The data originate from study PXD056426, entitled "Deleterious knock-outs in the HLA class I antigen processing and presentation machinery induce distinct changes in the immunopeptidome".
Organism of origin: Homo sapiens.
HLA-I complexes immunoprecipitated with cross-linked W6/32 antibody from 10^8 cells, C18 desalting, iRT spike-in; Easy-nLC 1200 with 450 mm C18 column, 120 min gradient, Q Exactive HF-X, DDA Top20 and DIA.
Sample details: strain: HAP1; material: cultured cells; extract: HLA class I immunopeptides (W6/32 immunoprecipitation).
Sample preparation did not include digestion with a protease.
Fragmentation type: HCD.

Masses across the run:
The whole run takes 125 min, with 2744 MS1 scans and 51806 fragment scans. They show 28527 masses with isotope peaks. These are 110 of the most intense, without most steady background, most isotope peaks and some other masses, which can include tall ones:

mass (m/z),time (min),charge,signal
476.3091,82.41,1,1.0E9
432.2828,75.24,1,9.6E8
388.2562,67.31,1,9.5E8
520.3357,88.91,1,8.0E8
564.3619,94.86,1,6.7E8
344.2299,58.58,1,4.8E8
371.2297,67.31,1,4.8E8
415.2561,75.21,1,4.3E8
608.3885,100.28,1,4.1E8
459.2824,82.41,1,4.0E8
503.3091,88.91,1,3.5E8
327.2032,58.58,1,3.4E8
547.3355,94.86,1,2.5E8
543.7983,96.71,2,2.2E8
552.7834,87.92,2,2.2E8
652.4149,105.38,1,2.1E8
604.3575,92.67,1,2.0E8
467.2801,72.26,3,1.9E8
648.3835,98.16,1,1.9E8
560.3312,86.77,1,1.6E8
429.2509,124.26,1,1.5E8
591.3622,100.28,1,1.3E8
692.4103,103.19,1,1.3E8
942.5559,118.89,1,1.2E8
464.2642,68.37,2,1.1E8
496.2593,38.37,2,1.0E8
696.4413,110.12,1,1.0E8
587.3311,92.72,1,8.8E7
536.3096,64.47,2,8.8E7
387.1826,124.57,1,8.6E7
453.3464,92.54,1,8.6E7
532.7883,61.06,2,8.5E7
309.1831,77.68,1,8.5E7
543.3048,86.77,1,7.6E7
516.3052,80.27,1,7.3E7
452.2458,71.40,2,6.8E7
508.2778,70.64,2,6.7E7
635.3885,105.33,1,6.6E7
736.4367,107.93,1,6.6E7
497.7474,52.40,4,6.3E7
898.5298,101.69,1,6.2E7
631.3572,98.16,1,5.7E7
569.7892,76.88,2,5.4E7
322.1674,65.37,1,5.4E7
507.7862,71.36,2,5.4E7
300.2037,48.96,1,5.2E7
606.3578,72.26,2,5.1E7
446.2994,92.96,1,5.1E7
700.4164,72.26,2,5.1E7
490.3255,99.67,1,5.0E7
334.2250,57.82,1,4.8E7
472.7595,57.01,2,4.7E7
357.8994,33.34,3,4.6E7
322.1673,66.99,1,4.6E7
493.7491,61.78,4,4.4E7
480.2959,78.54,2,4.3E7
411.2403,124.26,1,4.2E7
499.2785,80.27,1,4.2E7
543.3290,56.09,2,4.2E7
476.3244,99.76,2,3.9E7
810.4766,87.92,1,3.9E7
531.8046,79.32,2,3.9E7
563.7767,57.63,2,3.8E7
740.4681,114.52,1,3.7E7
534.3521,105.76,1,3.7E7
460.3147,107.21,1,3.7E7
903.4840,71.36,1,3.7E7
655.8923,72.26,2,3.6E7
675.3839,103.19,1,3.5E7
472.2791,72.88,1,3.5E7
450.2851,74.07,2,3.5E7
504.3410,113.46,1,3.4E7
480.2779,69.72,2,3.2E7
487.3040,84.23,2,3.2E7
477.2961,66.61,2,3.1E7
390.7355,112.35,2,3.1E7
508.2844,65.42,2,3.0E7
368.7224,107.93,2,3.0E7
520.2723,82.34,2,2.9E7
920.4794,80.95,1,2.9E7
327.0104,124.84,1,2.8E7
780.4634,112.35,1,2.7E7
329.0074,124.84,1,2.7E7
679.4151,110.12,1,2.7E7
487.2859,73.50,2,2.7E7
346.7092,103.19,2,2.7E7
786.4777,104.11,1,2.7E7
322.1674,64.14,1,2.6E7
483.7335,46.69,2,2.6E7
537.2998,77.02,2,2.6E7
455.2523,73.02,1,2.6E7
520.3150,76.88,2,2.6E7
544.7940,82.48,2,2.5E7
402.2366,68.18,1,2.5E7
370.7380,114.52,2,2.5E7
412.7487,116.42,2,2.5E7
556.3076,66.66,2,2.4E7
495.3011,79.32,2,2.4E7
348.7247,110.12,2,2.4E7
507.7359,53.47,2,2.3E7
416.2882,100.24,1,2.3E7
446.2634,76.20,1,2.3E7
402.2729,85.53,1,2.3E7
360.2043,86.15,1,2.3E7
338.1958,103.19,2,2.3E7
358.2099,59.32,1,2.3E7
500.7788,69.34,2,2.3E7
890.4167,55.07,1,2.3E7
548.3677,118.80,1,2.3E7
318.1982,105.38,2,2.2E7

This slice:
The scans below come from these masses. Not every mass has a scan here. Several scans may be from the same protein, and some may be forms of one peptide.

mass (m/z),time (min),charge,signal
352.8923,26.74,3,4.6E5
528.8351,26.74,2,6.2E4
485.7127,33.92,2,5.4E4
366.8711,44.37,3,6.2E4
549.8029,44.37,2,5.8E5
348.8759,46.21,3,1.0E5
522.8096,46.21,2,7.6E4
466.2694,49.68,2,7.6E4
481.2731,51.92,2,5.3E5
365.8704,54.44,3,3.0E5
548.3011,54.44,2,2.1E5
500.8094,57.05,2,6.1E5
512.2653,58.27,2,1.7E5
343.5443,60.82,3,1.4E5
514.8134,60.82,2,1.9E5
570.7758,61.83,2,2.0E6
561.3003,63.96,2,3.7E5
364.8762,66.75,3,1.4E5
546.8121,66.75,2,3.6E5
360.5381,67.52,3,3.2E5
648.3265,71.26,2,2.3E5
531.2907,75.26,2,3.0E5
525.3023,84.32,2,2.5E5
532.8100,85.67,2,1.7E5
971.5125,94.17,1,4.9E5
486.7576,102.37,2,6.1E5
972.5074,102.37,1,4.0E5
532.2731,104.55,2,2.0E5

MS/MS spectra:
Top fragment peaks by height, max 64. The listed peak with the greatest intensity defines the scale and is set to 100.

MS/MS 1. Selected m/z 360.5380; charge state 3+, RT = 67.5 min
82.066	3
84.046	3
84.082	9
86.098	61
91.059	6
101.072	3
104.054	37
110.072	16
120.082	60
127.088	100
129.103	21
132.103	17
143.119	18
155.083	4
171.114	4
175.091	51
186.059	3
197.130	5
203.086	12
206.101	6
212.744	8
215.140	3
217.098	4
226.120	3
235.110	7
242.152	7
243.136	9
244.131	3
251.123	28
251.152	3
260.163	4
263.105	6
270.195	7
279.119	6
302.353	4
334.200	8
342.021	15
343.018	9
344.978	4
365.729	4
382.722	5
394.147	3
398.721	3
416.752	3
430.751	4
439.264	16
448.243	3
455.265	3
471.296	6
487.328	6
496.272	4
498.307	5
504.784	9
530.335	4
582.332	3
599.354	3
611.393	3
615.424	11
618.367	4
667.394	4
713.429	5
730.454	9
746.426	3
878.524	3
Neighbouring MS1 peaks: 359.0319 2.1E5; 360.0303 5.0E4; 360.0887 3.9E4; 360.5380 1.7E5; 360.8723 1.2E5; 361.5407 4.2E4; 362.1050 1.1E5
Sequence: AMFDKKVQL - secure
Explained peaks: [(86.098, "imm L/I"), (120.082, "imm F"), (175.091, "a2+"), (104.054, "imm M"), (251.123, "internal MF-CO"), (132.103, "y1+"), (439.264, "y7++"), (203.086, "b2+"), (615.424, "y5+"), (243.136, "y2-NH3+"), (84.082, "imm K-NH3"), (504.784, "y8++"), (730.454, "y6+"), (235.110, "internal FD-CO"), (242.152, "y2-H2O+"), (263.105, "internal FD"), (487.328, "y4+"), (471.296, "internal DKKV"), (279.119, "internal MF"), (713.429, "y6-NH3+"), (496.272, "y8-NH3++"), (365.729, "y6++"), (260.163, "y2+"), (430.751, "y7-NH3++"), (244.131, "internal DK"), (84.046, "imm Q-NH3"), (394.147, "internal MFD"), (101.072, "imm Q")]

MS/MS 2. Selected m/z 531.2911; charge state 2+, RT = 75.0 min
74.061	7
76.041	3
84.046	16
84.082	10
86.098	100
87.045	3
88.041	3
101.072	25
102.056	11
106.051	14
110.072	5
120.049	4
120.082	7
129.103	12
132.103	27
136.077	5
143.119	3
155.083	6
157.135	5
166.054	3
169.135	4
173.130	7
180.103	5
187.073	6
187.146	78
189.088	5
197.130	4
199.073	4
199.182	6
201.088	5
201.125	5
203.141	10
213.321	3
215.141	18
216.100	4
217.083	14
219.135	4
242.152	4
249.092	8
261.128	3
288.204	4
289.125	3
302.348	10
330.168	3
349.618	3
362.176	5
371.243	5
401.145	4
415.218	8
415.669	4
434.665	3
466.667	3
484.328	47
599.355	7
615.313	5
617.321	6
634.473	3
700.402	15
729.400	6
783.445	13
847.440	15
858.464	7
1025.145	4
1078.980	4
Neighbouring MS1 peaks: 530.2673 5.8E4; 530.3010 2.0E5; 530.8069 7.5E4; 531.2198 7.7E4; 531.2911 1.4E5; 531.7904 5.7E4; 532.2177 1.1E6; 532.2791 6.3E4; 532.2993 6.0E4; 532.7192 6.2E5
Sequence: TLM[Oxidation]TDPVRL - secure
Explained peaks: [(86.098, "imm L/I"), (187.146, "a2+"), (484.328, "y4+"), (132.103, "y1+"), (215.141, "b2+"), (700.402, "y6+"), (847.440, "y7+"), (217.083, "internal TD"), (783.445, "y7-CH4SO+"), (415.218, "y7-H2O++"), (249.092, "internal M[Oxidation]T"), (74.061, "a1+"), (599.355, "y5+"), (189.088, "internal TD-CO"), (362.176, "b3+"), (197.130, "b2-H2O+"), (199.073, "internal TD-H2O"), (288.204, "y2+"), (261.128, "internal LM[Oxidation]"), (88.041, "imm D")]

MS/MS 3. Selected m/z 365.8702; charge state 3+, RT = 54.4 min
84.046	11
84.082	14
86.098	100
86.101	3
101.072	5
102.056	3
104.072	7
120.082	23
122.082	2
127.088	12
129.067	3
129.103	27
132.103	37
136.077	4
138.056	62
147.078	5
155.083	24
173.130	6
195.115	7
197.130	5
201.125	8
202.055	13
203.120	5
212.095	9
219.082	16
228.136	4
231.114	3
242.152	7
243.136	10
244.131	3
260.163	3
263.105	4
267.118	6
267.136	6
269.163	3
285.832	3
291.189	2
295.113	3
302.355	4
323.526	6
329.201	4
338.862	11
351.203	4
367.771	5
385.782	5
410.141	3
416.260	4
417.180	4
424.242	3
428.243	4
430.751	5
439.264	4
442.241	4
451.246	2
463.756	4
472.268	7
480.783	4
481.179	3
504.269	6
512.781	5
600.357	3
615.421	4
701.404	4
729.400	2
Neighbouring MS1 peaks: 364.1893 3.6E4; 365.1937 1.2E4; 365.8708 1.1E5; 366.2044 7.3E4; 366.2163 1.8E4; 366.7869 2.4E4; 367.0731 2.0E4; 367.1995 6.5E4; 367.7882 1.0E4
Against scan 1, the neutral mass is about 16.00 Da heavier. The peaks in common include scan 1's y1+, y2+, y5+ and y7++. Moved by the same mass, divided by the ion's charge: that scan's b2+ to 219.082, y8++ to 512.781.
Sequence: AM[Oxidation]FDKKVQL - secure
Explained peaks: [(86.098, "imm L/I"), (132.103, "y1+"), (155.083, "b2-CH4SO+"), (120.082, "imm F"), (219.082, "b2+"), (84.082, "imm K-NH3"), (84.046, "imm Q-NH3"), (243.136, "y2-NH3+"), (242.152, "y2-H2O+"), (504.269, "y8-NH3++"), (430.751, "y7-NH3++"), (101.072, "imm Q"), (512.781, "y8++"), (417.180, "b4-CH4SO+"), (439.264, "y7++"), (480.783, "y8-CH4SO++"), (615.421, "y5+"), (481.179, "b4+"), (410.141, "internal M[Oxidation]FD"), (260.163, "y2+")]

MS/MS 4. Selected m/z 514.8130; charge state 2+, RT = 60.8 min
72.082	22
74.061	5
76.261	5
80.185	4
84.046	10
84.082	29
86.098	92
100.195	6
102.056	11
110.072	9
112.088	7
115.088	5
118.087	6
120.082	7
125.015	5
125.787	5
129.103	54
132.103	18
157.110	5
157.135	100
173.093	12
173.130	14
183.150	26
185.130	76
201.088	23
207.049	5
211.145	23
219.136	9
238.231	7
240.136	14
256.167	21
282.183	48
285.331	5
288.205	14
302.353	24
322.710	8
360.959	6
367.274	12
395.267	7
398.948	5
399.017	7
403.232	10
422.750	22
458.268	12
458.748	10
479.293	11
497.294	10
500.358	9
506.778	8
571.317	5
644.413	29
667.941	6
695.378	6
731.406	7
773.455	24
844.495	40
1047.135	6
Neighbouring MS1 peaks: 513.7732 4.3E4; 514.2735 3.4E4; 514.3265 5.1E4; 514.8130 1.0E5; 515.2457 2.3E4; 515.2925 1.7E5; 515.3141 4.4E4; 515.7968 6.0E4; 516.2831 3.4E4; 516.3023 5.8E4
Sequence: ALAEKLDRL - secure
Explained peaks: [(157.135, "a2+"), (86.098, "imm L/I"), (185.130, "b2+"), (844.495, "y7+"), (644.413, "y5+"), (84.082, "imm K-NH3"), (773.455, "y6+"), (201.088, "internal AE"), (422.750, "y7++"), (256.167, "b3+"), (132.103, "y1+"), (288.205, "y2+"), (173.093, "internal AE-CO"), (479.293, "y8++"), (102.056, "imm E"), (84.046, "imm E-H2O"), (403.232, "y3+"), (322.710, "y5++"), (112.088, "imm R-NH3")]

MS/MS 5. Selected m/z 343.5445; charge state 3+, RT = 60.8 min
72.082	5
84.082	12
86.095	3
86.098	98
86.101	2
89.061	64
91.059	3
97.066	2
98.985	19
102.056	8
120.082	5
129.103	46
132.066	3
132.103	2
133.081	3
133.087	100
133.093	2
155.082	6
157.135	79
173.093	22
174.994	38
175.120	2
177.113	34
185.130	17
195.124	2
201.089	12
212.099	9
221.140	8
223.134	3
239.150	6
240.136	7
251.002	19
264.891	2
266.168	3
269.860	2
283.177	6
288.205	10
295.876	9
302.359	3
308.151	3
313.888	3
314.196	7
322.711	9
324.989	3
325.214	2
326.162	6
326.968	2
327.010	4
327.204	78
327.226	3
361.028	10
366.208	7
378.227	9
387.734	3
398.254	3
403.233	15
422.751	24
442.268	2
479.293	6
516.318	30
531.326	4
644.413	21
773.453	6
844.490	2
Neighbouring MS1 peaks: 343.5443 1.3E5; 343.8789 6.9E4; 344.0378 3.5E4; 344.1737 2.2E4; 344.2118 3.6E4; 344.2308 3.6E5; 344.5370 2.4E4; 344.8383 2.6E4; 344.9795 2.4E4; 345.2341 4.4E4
The same neutral mass as scan 4, at another charge and at about the same time. Shared peaks include scan 4's y2+, y3+, y5+, y5++, y6+, y7+, y7++ and y8++.
Sequence: ALAEKLDRL - secure
Explained peaks: [(86.098, "imm L/I"), (157.135, "a2+"), (516.318, "y4+"), (422.751, "y7++"), (644.413, "y5+"), (185.130, "b2+"), (403.233, "y3+"), (84.082, "imm K-NH3"), (288.205, "y2+"), (322.711, "y5++"), (378.227, "y6-H2O++"), (102.056, "imm E"), (314.196, "y5-NH3++"), (773.453, "y6+"), (479.293, "y8++"), (132.103, "y1+"), (844.490, "y7+"), (442.268, "internal LAEK")]

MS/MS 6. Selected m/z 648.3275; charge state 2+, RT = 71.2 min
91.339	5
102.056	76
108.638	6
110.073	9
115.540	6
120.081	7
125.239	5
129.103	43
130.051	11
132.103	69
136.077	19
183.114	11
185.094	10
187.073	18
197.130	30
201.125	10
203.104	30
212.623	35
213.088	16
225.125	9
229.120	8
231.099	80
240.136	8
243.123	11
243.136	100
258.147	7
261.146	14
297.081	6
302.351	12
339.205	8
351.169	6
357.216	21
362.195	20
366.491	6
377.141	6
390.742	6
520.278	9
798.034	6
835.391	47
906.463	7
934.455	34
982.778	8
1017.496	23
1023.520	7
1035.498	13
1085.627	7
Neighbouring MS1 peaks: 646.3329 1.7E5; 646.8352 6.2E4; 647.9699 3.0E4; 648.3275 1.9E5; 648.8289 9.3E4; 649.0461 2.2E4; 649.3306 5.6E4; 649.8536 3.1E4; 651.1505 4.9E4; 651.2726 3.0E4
Sequence: KEVYEGEVTEL - secure
Explained peaks: [(243.136, "y2-H2O+"), (231.099, "internal TE"), (102.056, "imm E"), (132.103, "y1+"), (835.391, "b7+"), (934.455, "b8+"), (203.104, "internal TE-CO"), (1017.496, "b9-H2O+"), (357.216, "b3+"), (362.195, "y3+"), (136.077, "imm Y"), (187.073, "internal EG"), (213.088, "internal TE-H2O"), (261.146, "y2+"), (1035.498, "b9+"), (183.114, "internal VT-H2O"), (201.125, "internal VT"), (520.278, "b4+"), (240.136, "b2-H2O+"), (229.120, "internal EV"), (339.205, "b3-H2O+"), (906.463, "a8+"), (258.147, "b2+")]

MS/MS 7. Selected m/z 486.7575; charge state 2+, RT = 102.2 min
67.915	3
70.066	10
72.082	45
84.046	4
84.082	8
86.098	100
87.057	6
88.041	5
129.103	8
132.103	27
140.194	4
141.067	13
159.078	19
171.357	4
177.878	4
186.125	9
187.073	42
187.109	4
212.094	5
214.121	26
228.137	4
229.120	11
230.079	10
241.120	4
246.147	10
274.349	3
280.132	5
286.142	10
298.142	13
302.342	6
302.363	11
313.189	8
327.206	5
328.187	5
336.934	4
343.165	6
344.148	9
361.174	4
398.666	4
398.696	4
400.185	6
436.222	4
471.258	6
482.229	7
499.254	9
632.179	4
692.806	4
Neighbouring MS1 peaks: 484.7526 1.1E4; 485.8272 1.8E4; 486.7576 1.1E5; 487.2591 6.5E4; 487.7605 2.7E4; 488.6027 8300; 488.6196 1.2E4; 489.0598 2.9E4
Sequence: GEVNVLDNL - secure
Explained peaks: [(86.098, "imm L/I"), (72.082, "imm V"), (187.073, "b2+"), (132.103, "y1+"), (214.121, "internal VN"), (159.078, "a2+"), (229.120, "y2-NH3+"), (246.147, "y2+"), (230.079, "internal DN"), (286.142, "b3+"), (344.148, "y3-NH3+"), (186.125, "internal VN-CO"), (499.254, "b5+"), (313.189, "internal VNV"), (482.229, "b5-NH3+"), (400.185, "b4+"), (87.057, "imm N"), (471.258, "a5+"), (343.165, "y3-H2O+"), (327.206, "internal NVL"), (88.041, "imm D"), (328.187, "internal VLD"), (228.137, "y2-H2O+"), (84.046, "imm E-H2O"), (361.174, "y3+")]

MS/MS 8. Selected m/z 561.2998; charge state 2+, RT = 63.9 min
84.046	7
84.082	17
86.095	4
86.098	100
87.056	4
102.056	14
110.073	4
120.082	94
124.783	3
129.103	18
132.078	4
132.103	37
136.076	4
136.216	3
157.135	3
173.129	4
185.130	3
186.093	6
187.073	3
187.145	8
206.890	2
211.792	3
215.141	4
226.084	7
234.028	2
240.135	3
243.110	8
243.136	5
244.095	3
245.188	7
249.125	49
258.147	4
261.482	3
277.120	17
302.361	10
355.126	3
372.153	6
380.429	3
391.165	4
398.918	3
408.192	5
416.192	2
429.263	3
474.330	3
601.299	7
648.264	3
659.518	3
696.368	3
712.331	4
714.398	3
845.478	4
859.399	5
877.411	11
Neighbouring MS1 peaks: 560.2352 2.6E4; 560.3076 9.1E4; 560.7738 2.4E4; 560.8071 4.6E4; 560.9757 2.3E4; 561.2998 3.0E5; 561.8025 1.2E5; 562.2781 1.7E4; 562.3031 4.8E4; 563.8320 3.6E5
Sequence: FENQEKTIL - secure
Explained peaks: [(86.098, "imm L/I"), (120.082, "imm F"), (249.125, "a2+"), (132.103, "y1+"), (277.120, "b2+"), (84.082, "imm K-NH3"), (102.056, "imm E"), (877.411, "b7+"), (187.145, "internal TI-CO"), (243.110, "internal NQ"), (84.046, "imm E-H2O"), (245.188, "y2+"), (226.084, "internal EN-H2O"), (372.153, "internal ENQ"), (859.399, "b7-H2O+"), (258.147, "internal EK"), (87.056, "imm N"), (845.478, "y7+"), (215.141, "internal TI"), (391.165, "b3+"), (648.264, "b5+"), (244.095, "internal EN"), (474.330, "y4+"), (240.135, "internal EK-H2O")]

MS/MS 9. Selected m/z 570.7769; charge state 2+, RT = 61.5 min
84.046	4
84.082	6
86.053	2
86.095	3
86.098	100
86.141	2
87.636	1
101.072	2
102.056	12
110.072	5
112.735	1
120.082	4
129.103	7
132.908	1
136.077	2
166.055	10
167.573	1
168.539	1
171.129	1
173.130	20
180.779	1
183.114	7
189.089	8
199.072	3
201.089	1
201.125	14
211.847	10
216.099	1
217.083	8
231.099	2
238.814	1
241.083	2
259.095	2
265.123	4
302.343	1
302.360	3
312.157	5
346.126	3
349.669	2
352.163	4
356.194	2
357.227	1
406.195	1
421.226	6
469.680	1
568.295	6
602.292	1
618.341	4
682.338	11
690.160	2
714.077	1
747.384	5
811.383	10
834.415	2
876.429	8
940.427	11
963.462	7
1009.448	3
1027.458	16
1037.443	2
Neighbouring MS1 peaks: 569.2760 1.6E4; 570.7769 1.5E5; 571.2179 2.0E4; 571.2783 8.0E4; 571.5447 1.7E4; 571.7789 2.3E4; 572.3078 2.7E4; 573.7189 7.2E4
Sequence: ISEENFRVM[Oxidation] - secure
Explained peaks: [(86.098, "imm L/I"), (173.130, "a2+"), (1027.458, "y8+"), (201.125, "b2+"), (102.056, "imm E"), (940.427, "y7+"), (682.338, "y5+"), (166.055, "y1+"), (811.383, "y6+"), (189.089, "internal SE-CO"), (876.429, "b7+"), (217.083, "internal SE"), (963.462, "y8-CH4SO+"), (183.114, "b2-H2O+"), (568.295, "y4+"), (421.226, "y3+"), (747.384, "y6-CH4SO+"), (312.157, "b3-H2O+"), (618.341, "y5-CH4SO+"), (265.123, "y2+"), (120.082, "imm F"), (84.046, "imm E-H2O"), (199.072, "internal SE-H2O"), (1009.448, "y8-H2O+"), (346.126, "internal SEE"), (231.099, "internal EE-CO"), (241.083, "internal EE-H2O"), (259.095, "internal EE"), (357.227, "y3-CH4SO+"), (406.195, "y6++")]

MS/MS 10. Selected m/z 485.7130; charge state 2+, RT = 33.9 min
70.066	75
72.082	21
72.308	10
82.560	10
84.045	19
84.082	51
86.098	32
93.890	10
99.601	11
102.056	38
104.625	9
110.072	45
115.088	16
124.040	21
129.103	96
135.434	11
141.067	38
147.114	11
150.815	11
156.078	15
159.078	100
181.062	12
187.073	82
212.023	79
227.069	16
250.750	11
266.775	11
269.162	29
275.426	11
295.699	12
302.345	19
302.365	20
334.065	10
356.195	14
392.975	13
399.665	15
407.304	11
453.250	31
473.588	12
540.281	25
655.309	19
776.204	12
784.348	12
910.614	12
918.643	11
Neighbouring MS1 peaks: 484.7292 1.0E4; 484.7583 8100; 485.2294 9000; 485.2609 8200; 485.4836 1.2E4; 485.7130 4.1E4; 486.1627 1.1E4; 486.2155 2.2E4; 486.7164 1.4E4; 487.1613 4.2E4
Sequence: GEEDSPSHI - secure
Explained peaks: [(159.078, "a2+"), (187.073, "b2+"), (70.066, "imm P"), (110.072, "imm H"), (102.056, "imm E"), (86.098, "imm L/I"), (453.250, "y4+"), (269.162, "y2+"), (540.281, "y5+"), (84.045, "imm E-H2O"), (655.309, "y6+"), (356.195, "y3+"), (784.348, "y7+")]

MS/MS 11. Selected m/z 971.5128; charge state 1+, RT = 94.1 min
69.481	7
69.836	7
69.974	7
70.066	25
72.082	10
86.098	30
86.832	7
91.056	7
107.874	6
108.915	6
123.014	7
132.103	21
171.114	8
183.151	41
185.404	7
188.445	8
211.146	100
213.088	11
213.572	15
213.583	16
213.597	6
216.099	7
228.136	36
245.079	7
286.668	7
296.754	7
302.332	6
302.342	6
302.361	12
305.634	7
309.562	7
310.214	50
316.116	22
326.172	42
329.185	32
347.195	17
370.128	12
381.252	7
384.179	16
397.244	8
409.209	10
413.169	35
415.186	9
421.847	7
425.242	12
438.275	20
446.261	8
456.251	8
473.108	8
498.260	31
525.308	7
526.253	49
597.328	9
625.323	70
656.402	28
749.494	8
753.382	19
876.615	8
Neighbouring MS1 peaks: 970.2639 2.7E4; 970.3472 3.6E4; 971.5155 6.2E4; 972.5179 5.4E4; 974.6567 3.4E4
Sequence: AEDPLVQSL - secure
Explained peaks: [(625.323, "b6+"), (310.214, "internal PLV"), (526.253, "b5+"), (326.172, "internal DPL"), (413.169, "b4+"), (329.185, "y3-H2O+"), (498.260, "a5+"), (86.098, "imm L/I"), (656.402, "y6+"), (70.066, "imm P"), (316.116, "b3+"), (132.103, "y1+"), (438.275, "internal PLVQ"), (753.382, "b7+"), (347.195, "y3+"), (425.242, "internal DPLV"), (72.082, "imm V"), (597.328, "a6+"), (446.261, "y4+"), (525.308, "internal PLVQS")]

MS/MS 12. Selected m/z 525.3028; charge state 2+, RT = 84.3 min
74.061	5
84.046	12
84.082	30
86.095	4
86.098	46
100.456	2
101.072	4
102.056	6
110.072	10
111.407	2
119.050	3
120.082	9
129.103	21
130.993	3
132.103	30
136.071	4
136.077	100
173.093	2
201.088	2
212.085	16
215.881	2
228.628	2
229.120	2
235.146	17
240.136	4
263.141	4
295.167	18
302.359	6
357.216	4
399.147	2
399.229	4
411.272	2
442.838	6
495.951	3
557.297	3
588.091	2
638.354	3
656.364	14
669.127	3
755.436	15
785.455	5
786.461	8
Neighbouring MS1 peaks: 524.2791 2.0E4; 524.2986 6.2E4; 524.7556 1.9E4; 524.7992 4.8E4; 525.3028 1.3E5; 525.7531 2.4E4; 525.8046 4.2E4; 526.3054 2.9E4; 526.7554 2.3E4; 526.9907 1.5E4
Sequence: KEVEAVVYL - secure
Explained peaks: [(136.077, "imm Y"), (86.098, "imm L/I"), (84.082, "imm K-NH3"), (132.103, "y1+"), (295.167, "y2+"), (235.146, "internal VY-CO"), (755.436, "b7+"), (656.364, "b6+"), (84.046, "imm E-H2O"), (102.056, "imm E"), (263.141, "internal VY"), (240.136, "b2-H2O+"), (399.229, "internal VEAV"), (357.216, "b3+"), (638.354, "b6-H2O+"), (557.297, "b5+"), (173.093, "internal EA-CO"), (201.088, "internal EA"), (229.120, "internal EV")]

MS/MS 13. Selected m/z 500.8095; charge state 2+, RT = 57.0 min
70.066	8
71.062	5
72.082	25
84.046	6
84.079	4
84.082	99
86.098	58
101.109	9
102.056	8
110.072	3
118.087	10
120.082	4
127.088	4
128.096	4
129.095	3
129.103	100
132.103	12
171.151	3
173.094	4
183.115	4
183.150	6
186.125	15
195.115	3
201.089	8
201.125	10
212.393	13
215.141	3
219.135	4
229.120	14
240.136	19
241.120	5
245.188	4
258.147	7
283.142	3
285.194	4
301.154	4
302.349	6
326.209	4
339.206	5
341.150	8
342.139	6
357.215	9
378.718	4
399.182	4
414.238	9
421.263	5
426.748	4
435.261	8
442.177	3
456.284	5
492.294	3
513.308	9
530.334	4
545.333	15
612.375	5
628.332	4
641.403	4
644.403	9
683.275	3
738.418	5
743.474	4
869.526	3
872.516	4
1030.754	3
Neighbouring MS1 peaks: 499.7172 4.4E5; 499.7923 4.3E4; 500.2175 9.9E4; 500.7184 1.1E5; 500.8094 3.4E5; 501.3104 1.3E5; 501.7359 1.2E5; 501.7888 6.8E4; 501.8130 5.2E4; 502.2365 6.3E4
Sequence: KEVVGKDLL - secure
Explained peaks: [(84.082, "imm K-NH3"), (86.098, "imm L/I"), (72.082, "imm V"), (240.136, "b2-H2O+"), (545.333, "y5+"), (132.103, "y1+"), (357.215, "b3+"), (644.403, "y6+"), (414.238, "internal GKDL"), (513.308, "b5+"), (101.109, "a1+"), (102.056, "imm E"), (435.261, "b8++"), (258.147, "b2+"), (84.046, "imm E-H2O"), (339.206, "b3-H2O+"), (456.284, "b4+"), (241.120, "b2-NH3+"), (738.418, "b7-H2O+"), (426.748, "b8-NH3++"), (743.474, "y7+"), (245.188, "y2+"), (641.403, "b6+"), (378.718, "b7++"), (872.516, "y8+"), (285.194, "internal VGK"), (301.154, "internal GKD"), (492.294, "precursor-NH3++")]

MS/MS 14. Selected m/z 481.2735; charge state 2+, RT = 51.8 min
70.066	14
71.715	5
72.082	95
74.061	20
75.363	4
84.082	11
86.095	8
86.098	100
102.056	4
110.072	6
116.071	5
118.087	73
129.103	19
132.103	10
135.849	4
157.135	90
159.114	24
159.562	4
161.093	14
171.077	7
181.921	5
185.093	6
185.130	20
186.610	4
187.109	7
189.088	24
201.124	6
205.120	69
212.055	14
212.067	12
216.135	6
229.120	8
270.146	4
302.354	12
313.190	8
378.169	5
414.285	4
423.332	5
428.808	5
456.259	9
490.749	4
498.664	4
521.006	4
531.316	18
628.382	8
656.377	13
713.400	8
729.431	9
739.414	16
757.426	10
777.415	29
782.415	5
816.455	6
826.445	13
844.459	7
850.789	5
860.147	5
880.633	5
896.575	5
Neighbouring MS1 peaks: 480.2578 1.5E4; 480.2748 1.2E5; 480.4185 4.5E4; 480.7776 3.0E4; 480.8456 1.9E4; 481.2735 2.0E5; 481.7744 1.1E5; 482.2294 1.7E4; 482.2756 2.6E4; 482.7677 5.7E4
Sequence: AIDRVTTSV - probable
Explained peaks: [(86.098, "imm L/I"), (72.082, "imm V"), (157.135, "a2+"), (118.087, "y1+"), (205.120, "y2+"), (777.415, "y7+"), (189.088, "internal TS"), (185.130, "b2+"), (74.061, "imm T"), (739.414, "b7-H2O+"), (161.093, "internal TS-CO"), (826.445, "b8-H2O+"), (656.377, "b6+"), (757.426, "b7+"), (729.431, "a7+"), (456.259, "b4+"), (229.120, "internal ID"), (628.382, "a6+"), (187.109, "y2-H2O+"), (844.459, "b8+"), (171.077, "internal TS-H2O"), (201.124, "internal VT")]

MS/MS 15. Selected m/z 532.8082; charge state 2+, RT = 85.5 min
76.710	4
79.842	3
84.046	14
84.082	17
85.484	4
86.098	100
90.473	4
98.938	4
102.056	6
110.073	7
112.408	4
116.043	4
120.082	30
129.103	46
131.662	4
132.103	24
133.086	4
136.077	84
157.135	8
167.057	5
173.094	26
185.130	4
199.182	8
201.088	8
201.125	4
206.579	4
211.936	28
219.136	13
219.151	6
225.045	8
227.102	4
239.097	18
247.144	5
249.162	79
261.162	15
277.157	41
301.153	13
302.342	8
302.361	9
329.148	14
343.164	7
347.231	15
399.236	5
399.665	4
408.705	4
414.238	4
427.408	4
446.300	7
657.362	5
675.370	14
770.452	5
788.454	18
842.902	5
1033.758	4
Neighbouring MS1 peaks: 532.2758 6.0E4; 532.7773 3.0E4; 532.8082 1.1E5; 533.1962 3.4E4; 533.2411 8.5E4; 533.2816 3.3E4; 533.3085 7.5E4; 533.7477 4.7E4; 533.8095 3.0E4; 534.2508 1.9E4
Sequence: YLIGGDVKSL - secure
Explained peaks: [(86.098, "imm L/I"), (136.077, "imm Y"), (249.162, "a2+"), (277.157, "b2+"), (132.103, "y1+"), (788.454, "y8+"), (84.082, "imm K-NH3"), (347.231, "y3+"), (329.148, "internal GGDV"), (675.370, "y7+"), (219.136, "y2+"), (446.300, "y4+"), (343.164, "internal IGGD"), (770.452, "y8-H2O+"), (657.362, "y7-H2O+"), (201.125, "y2-H2O+")]

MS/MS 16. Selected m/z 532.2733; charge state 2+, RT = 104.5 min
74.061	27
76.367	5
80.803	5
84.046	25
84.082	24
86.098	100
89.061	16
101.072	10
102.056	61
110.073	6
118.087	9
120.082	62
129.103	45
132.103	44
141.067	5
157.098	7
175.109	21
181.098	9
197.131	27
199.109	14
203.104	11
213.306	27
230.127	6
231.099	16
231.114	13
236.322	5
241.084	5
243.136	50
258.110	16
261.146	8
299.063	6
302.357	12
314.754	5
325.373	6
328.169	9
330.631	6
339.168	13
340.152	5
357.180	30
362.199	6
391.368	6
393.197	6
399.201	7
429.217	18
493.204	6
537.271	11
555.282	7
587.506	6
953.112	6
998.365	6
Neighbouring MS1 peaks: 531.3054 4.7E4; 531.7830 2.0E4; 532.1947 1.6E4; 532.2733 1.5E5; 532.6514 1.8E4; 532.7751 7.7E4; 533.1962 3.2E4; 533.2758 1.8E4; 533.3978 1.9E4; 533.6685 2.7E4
Sequence: QEVPTFTEL - secure
Explained peaks: [(86.098, "imm L/I"), (120.082, "imm F"), (102.056, "imm E"), (243.136, "y2-H2O+"), (132.103, "y1+"), (357.180, "b3+"), (197.131, "internal VP"), (74.061, "imm T"), (84.046, "imm E-H2O"), (231.099, "internal TE"), (258.110, "b2+"), (199.109, "internal PT"), (339.168, "b3-H2O+"), (203.104, "internal TE-CO"), (537.271, "b5-H2O+"), (101.072, "a1+"), (181.098, "internal PT-H2O"), (261.146, "y2+"), (555.282, "b5+"), (362.199, "y3+"), (340.152, "b3-NH3+"), (241.084, "b2-NH3+")]

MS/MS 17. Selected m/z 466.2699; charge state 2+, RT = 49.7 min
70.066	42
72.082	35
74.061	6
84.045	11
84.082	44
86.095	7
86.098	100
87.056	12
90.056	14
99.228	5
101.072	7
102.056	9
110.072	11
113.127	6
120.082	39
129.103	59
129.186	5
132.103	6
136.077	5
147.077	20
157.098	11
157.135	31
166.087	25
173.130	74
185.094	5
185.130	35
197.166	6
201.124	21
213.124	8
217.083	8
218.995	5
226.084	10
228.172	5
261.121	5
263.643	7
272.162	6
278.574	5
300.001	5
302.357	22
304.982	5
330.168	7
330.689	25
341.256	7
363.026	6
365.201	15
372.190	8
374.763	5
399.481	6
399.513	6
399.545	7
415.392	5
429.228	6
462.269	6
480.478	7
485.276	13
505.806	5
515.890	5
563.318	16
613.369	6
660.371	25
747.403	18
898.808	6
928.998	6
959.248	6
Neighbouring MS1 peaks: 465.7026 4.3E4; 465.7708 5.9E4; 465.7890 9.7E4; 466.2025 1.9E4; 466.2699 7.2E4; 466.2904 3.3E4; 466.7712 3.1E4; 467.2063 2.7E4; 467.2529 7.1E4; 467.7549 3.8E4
Sequence: no reliable match

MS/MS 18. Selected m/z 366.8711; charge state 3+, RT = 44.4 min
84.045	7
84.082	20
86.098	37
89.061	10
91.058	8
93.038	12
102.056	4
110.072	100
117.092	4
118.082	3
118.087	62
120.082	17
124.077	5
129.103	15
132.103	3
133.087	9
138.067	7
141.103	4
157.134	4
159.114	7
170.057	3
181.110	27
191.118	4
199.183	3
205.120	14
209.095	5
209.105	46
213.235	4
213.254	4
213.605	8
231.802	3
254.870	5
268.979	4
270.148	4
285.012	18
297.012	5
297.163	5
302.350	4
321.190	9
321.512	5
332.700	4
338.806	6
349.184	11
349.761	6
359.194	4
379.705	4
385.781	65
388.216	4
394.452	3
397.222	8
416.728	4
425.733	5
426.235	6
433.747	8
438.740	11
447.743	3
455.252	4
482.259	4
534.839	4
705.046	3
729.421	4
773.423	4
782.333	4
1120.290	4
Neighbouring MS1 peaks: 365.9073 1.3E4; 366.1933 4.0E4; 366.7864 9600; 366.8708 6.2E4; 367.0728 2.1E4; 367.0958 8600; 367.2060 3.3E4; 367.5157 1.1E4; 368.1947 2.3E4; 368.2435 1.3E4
Sequence: HAIDRVTTSV - secure
Explained peaks: [(110.072, "imm H"), (118.087, "y1+"), (209.105, "b2+"), (86.098, "imm L/I"), (181.110, "a2+"), (205.120, "y2+"), (438.740, "b8-H2O++"), (397.222, "b7++"), (297.163, "b5++"), (482.259, "b9-H2O++"), (388.216, "b7-H2O++"), (447.743, "b8++")]

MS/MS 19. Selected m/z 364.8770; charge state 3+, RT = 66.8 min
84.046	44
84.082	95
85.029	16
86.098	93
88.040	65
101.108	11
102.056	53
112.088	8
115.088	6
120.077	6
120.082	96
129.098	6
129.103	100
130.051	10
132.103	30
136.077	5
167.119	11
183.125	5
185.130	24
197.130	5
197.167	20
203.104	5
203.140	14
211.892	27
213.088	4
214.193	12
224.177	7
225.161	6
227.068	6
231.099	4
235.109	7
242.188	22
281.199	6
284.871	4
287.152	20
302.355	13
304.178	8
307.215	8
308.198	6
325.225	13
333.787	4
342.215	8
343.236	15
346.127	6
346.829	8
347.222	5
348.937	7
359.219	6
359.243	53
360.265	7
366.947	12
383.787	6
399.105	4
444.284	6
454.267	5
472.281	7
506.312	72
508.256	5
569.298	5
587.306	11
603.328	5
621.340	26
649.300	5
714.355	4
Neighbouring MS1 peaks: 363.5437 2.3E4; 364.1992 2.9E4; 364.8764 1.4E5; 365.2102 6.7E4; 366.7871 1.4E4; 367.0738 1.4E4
Sequence: KITEDFRAL - secure
Explained peaks: [(120.082, "imm F"), (84.082, "imm K-NH3"), (86.098, "imm L/I"), (506.312, "y4+"), (88.040, "imm D"), (359.243, "y3+"), (102.056, "imm E"), (84.046, "imm E-H2O"), (132.103, "y1+"), (621.340, "y5+"), (185.130, "y2-H2O+"), (242.188, "b2+"), (343.236, "b3+"), (203.140, "y2+"), (325.225, "b3-H2O+"), (214.193, "a2+"), (587.306, "b5+"), (101.108, "a1+"), (342.215, "y3-NH3+"), (112.088, "imm R-NH3"), (304.178, "internal FR"), (224.177, "b2-H2O+"), (472.281, "b4+"), (444.284, "a4+"), (225.161, "b2-NH3+"), (346.127, "internal TED"), (203.104, "internal TE-CO"), (603.328, "y5-H2O+"), (454.267, "b4-H2O+"), (569.298, "b5-H2O+"), (213.088, "internal TE-H2O"), (231.099, "internal TE")]

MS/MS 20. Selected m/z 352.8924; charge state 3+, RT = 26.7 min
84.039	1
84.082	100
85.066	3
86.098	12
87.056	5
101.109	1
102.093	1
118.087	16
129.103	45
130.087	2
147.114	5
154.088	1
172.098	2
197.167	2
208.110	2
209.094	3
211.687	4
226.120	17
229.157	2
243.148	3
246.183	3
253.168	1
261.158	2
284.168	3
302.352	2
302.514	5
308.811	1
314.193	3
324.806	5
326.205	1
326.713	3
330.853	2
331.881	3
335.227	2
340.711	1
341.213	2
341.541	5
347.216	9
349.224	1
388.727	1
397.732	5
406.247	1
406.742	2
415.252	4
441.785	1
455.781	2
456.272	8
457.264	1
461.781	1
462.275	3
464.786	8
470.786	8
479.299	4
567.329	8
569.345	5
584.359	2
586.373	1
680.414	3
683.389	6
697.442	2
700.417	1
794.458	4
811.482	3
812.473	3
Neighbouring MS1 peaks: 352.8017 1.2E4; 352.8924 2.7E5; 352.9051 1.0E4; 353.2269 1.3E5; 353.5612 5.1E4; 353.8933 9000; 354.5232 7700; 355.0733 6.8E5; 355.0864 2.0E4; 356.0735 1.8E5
Sequence: KLRGEINKV - secure
Explained peaks: [(84.082, "imm K-NH3"), (118.087, "y1+"), (86.098, "imm L/I"), (347.216, "precursor-NH3+++"), (456.272, "y8-NH3++"), (567.329, "b5-NH3+"), (464.786, "y8++"), (397.732, "b7-NH3++"), (87.056, "imm N"), (794.458, "b7-NH3+"), (246.183, "y2+"), (811.482, "b7+"), (680.414, "b6-NH3+"), (284.168, "b5-NH3++"), (455.781, "y8-H2O++"), (697.442, "b6+"), (229.157, "y2-NH3+"), (584.359, "b5+"), (461.781, "b8-NH3++"), (406.247, "b7++"), (340.711, "b6-NH3++"), (101.109, "a1+"), (349.224, "b6++")]

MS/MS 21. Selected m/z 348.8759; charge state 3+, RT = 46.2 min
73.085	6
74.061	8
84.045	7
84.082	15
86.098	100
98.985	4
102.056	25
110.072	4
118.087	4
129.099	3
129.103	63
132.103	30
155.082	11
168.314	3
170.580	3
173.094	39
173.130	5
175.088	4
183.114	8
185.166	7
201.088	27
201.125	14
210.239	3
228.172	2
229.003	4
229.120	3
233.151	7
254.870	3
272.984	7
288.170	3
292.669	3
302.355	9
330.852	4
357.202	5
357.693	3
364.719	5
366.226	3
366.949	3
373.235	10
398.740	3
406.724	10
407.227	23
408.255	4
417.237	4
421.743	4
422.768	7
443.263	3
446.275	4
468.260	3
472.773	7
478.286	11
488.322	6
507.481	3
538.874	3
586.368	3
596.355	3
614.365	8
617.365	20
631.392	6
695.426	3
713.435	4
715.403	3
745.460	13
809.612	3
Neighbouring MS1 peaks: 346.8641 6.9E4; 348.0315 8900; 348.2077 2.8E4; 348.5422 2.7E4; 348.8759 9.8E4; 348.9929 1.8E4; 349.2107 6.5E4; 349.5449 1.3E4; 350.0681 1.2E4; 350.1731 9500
Sequence: AEVKERVTL - secure
Explained peaks: [(86.098, "imm L/I"), (173.094, "a2+"), (132.103, "y1+"), (201.088, "b2+"), (102.056, "imm E"), (617.365, "y5+"), (84.082, "imm K-NH3"), (201.125, "internal VT"), (745.460, "y6+"), (478.286, "y8-H2O++"), (373.235, "y6++"), (74.061, "imm T"), (183.114, "internal VT-H2O"), (233.151, "y2+"), (422.768, "y7++"), (84.045, "imm E-H2O"), (488.322, "y4+"), (357.202, "b6++"), (173.130, "internal VT-CO"), (364.719, "y6-NH3++"), (229.120, "internal EV"), (228.172, "internal VK")]

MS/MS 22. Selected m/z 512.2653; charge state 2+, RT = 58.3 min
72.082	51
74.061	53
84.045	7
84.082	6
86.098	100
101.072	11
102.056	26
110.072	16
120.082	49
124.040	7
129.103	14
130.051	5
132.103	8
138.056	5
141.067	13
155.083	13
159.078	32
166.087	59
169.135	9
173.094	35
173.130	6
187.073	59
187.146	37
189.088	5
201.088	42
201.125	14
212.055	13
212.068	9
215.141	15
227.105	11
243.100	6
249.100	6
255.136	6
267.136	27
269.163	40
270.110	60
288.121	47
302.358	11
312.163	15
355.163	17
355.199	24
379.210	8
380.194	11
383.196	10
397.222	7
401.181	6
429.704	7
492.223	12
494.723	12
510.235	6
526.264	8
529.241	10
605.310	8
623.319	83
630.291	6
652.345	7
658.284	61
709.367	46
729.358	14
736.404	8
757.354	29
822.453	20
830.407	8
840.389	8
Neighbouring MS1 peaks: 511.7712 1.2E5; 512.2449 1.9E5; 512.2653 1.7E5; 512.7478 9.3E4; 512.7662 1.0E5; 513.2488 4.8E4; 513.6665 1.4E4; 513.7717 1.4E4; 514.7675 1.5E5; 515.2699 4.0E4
Sequence: GETLPEQHL - secure
Explained peaks: [(86.098, "imm L/I"), (623.319, "y5+"), (270.110, "b3-H2O+"), (187.073, "b2+"), (74.061, "imm T"), (288.121, "b3+"), (269.163, "y2+"), (159.078, "a2+"), (102.056, "imm E"), (355.163, "internal PEQ"), (110.072, "imm H"), (312.163, "y5++"), (492.223, "internal PEQH"), (380.194, "y3-NH3+"), (101.072, "imm Q"), (383.196, "b4-H2O+"), (605.310, "y5-H2O+"), (736.404, "y6+"), (379.210, "y3-H2O+"), (526.264, "y4+"), (132.103, "y1+"), (397.222, "y3+"), (84.045, "imm E-H2O")]

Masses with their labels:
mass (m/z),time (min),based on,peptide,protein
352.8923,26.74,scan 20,KLRGEINKV,RUVBL1
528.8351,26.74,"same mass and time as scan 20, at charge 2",KLRGEINKV,RUVBL1
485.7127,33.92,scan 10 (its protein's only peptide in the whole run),GEEDSPSHI,STC1 (rests on one peptide)
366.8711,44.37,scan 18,HAIDRVTTSV,LRRC1
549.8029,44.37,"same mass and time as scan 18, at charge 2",HAIDRVTTSV,LRRC1
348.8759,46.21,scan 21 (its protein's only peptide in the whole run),AEVKERVTL,EIF2B5 (rests on one peptide)
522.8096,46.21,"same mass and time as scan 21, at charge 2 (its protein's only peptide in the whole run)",AEVKERVTL,EIF2B5 (rests on one peptide)
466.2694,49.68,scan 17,no label,-
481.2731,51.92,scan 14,AIDRVTTSV,LRRC1
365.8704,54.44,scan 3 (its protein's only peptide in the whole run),AM[Oxidation]FDKKVQL,SYNM (rests on one peptide)
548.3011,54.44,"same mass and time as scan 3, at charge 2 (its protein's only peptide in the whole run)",AM[Oxidation]FDKKVQL,SYNM (rests on one peptide)
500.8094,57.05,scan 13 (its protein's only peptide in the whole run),KEVVGKDLL,BLVRA (rests on one peptide)
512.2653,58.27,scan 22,GETLPEQHL,TRMT12
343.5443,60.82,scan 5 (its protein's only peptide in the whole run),ALAEKLDRL,KRBA1 (rests on one peptide)
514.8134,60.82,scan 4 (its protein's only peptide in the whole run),ALAEKLDRL,KRBA1 (rests on one peptide)
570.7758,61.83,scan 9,ISEENFRVM[Oxidation],KIF11
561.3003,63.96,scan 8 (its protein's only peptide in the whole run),FENQEKTIL,PLPPR5 (rests on one peptide)
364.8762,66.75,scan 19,KITEDFRAL,FADS2
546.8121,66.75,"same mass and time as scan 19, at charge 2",KITEDFRAL,FADS2
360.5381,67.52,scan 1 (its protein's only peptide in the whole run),AMFDKKVQL,SYNM (rests on one peptide)
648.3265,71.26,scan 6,KEVYEGEVTEL,RUVBL1
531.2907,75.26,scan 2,TLM[Oxidation]TDPVRL,UBE4B
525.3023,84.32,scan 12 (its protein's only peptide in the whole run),KEVEAVVYL,DPH1 (rests on one peptide)
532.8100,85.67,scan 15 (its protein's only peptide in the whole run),YLIGGDVKSL,MASTL (rests on one peptide)
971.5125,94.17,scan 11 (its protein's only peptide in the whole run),AEDPLVQSL,LSS (rests on one peptide)
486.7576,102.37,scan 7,GEVNVLDNL,TRIM22
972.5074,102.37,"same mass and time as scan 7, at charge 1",GEVNVLDNL,TRIM22
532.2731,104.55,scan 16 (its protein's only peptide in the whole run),QEVPTFTEL,KIN (rests on one peptide)

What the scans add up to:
- Scans 6 and 20: 2 peptides of RuvB-like 1 (RUVBL1, Q9Y265). These scans cover residues 128-138 and 274-282 of its 456 residues.
- Scans 14 and 18: 2 peptides of Leucine-rich repeat-containing protein 1 (LRRC1, Q9BTT6). These scans cover residues 515-524 of its 524 residues.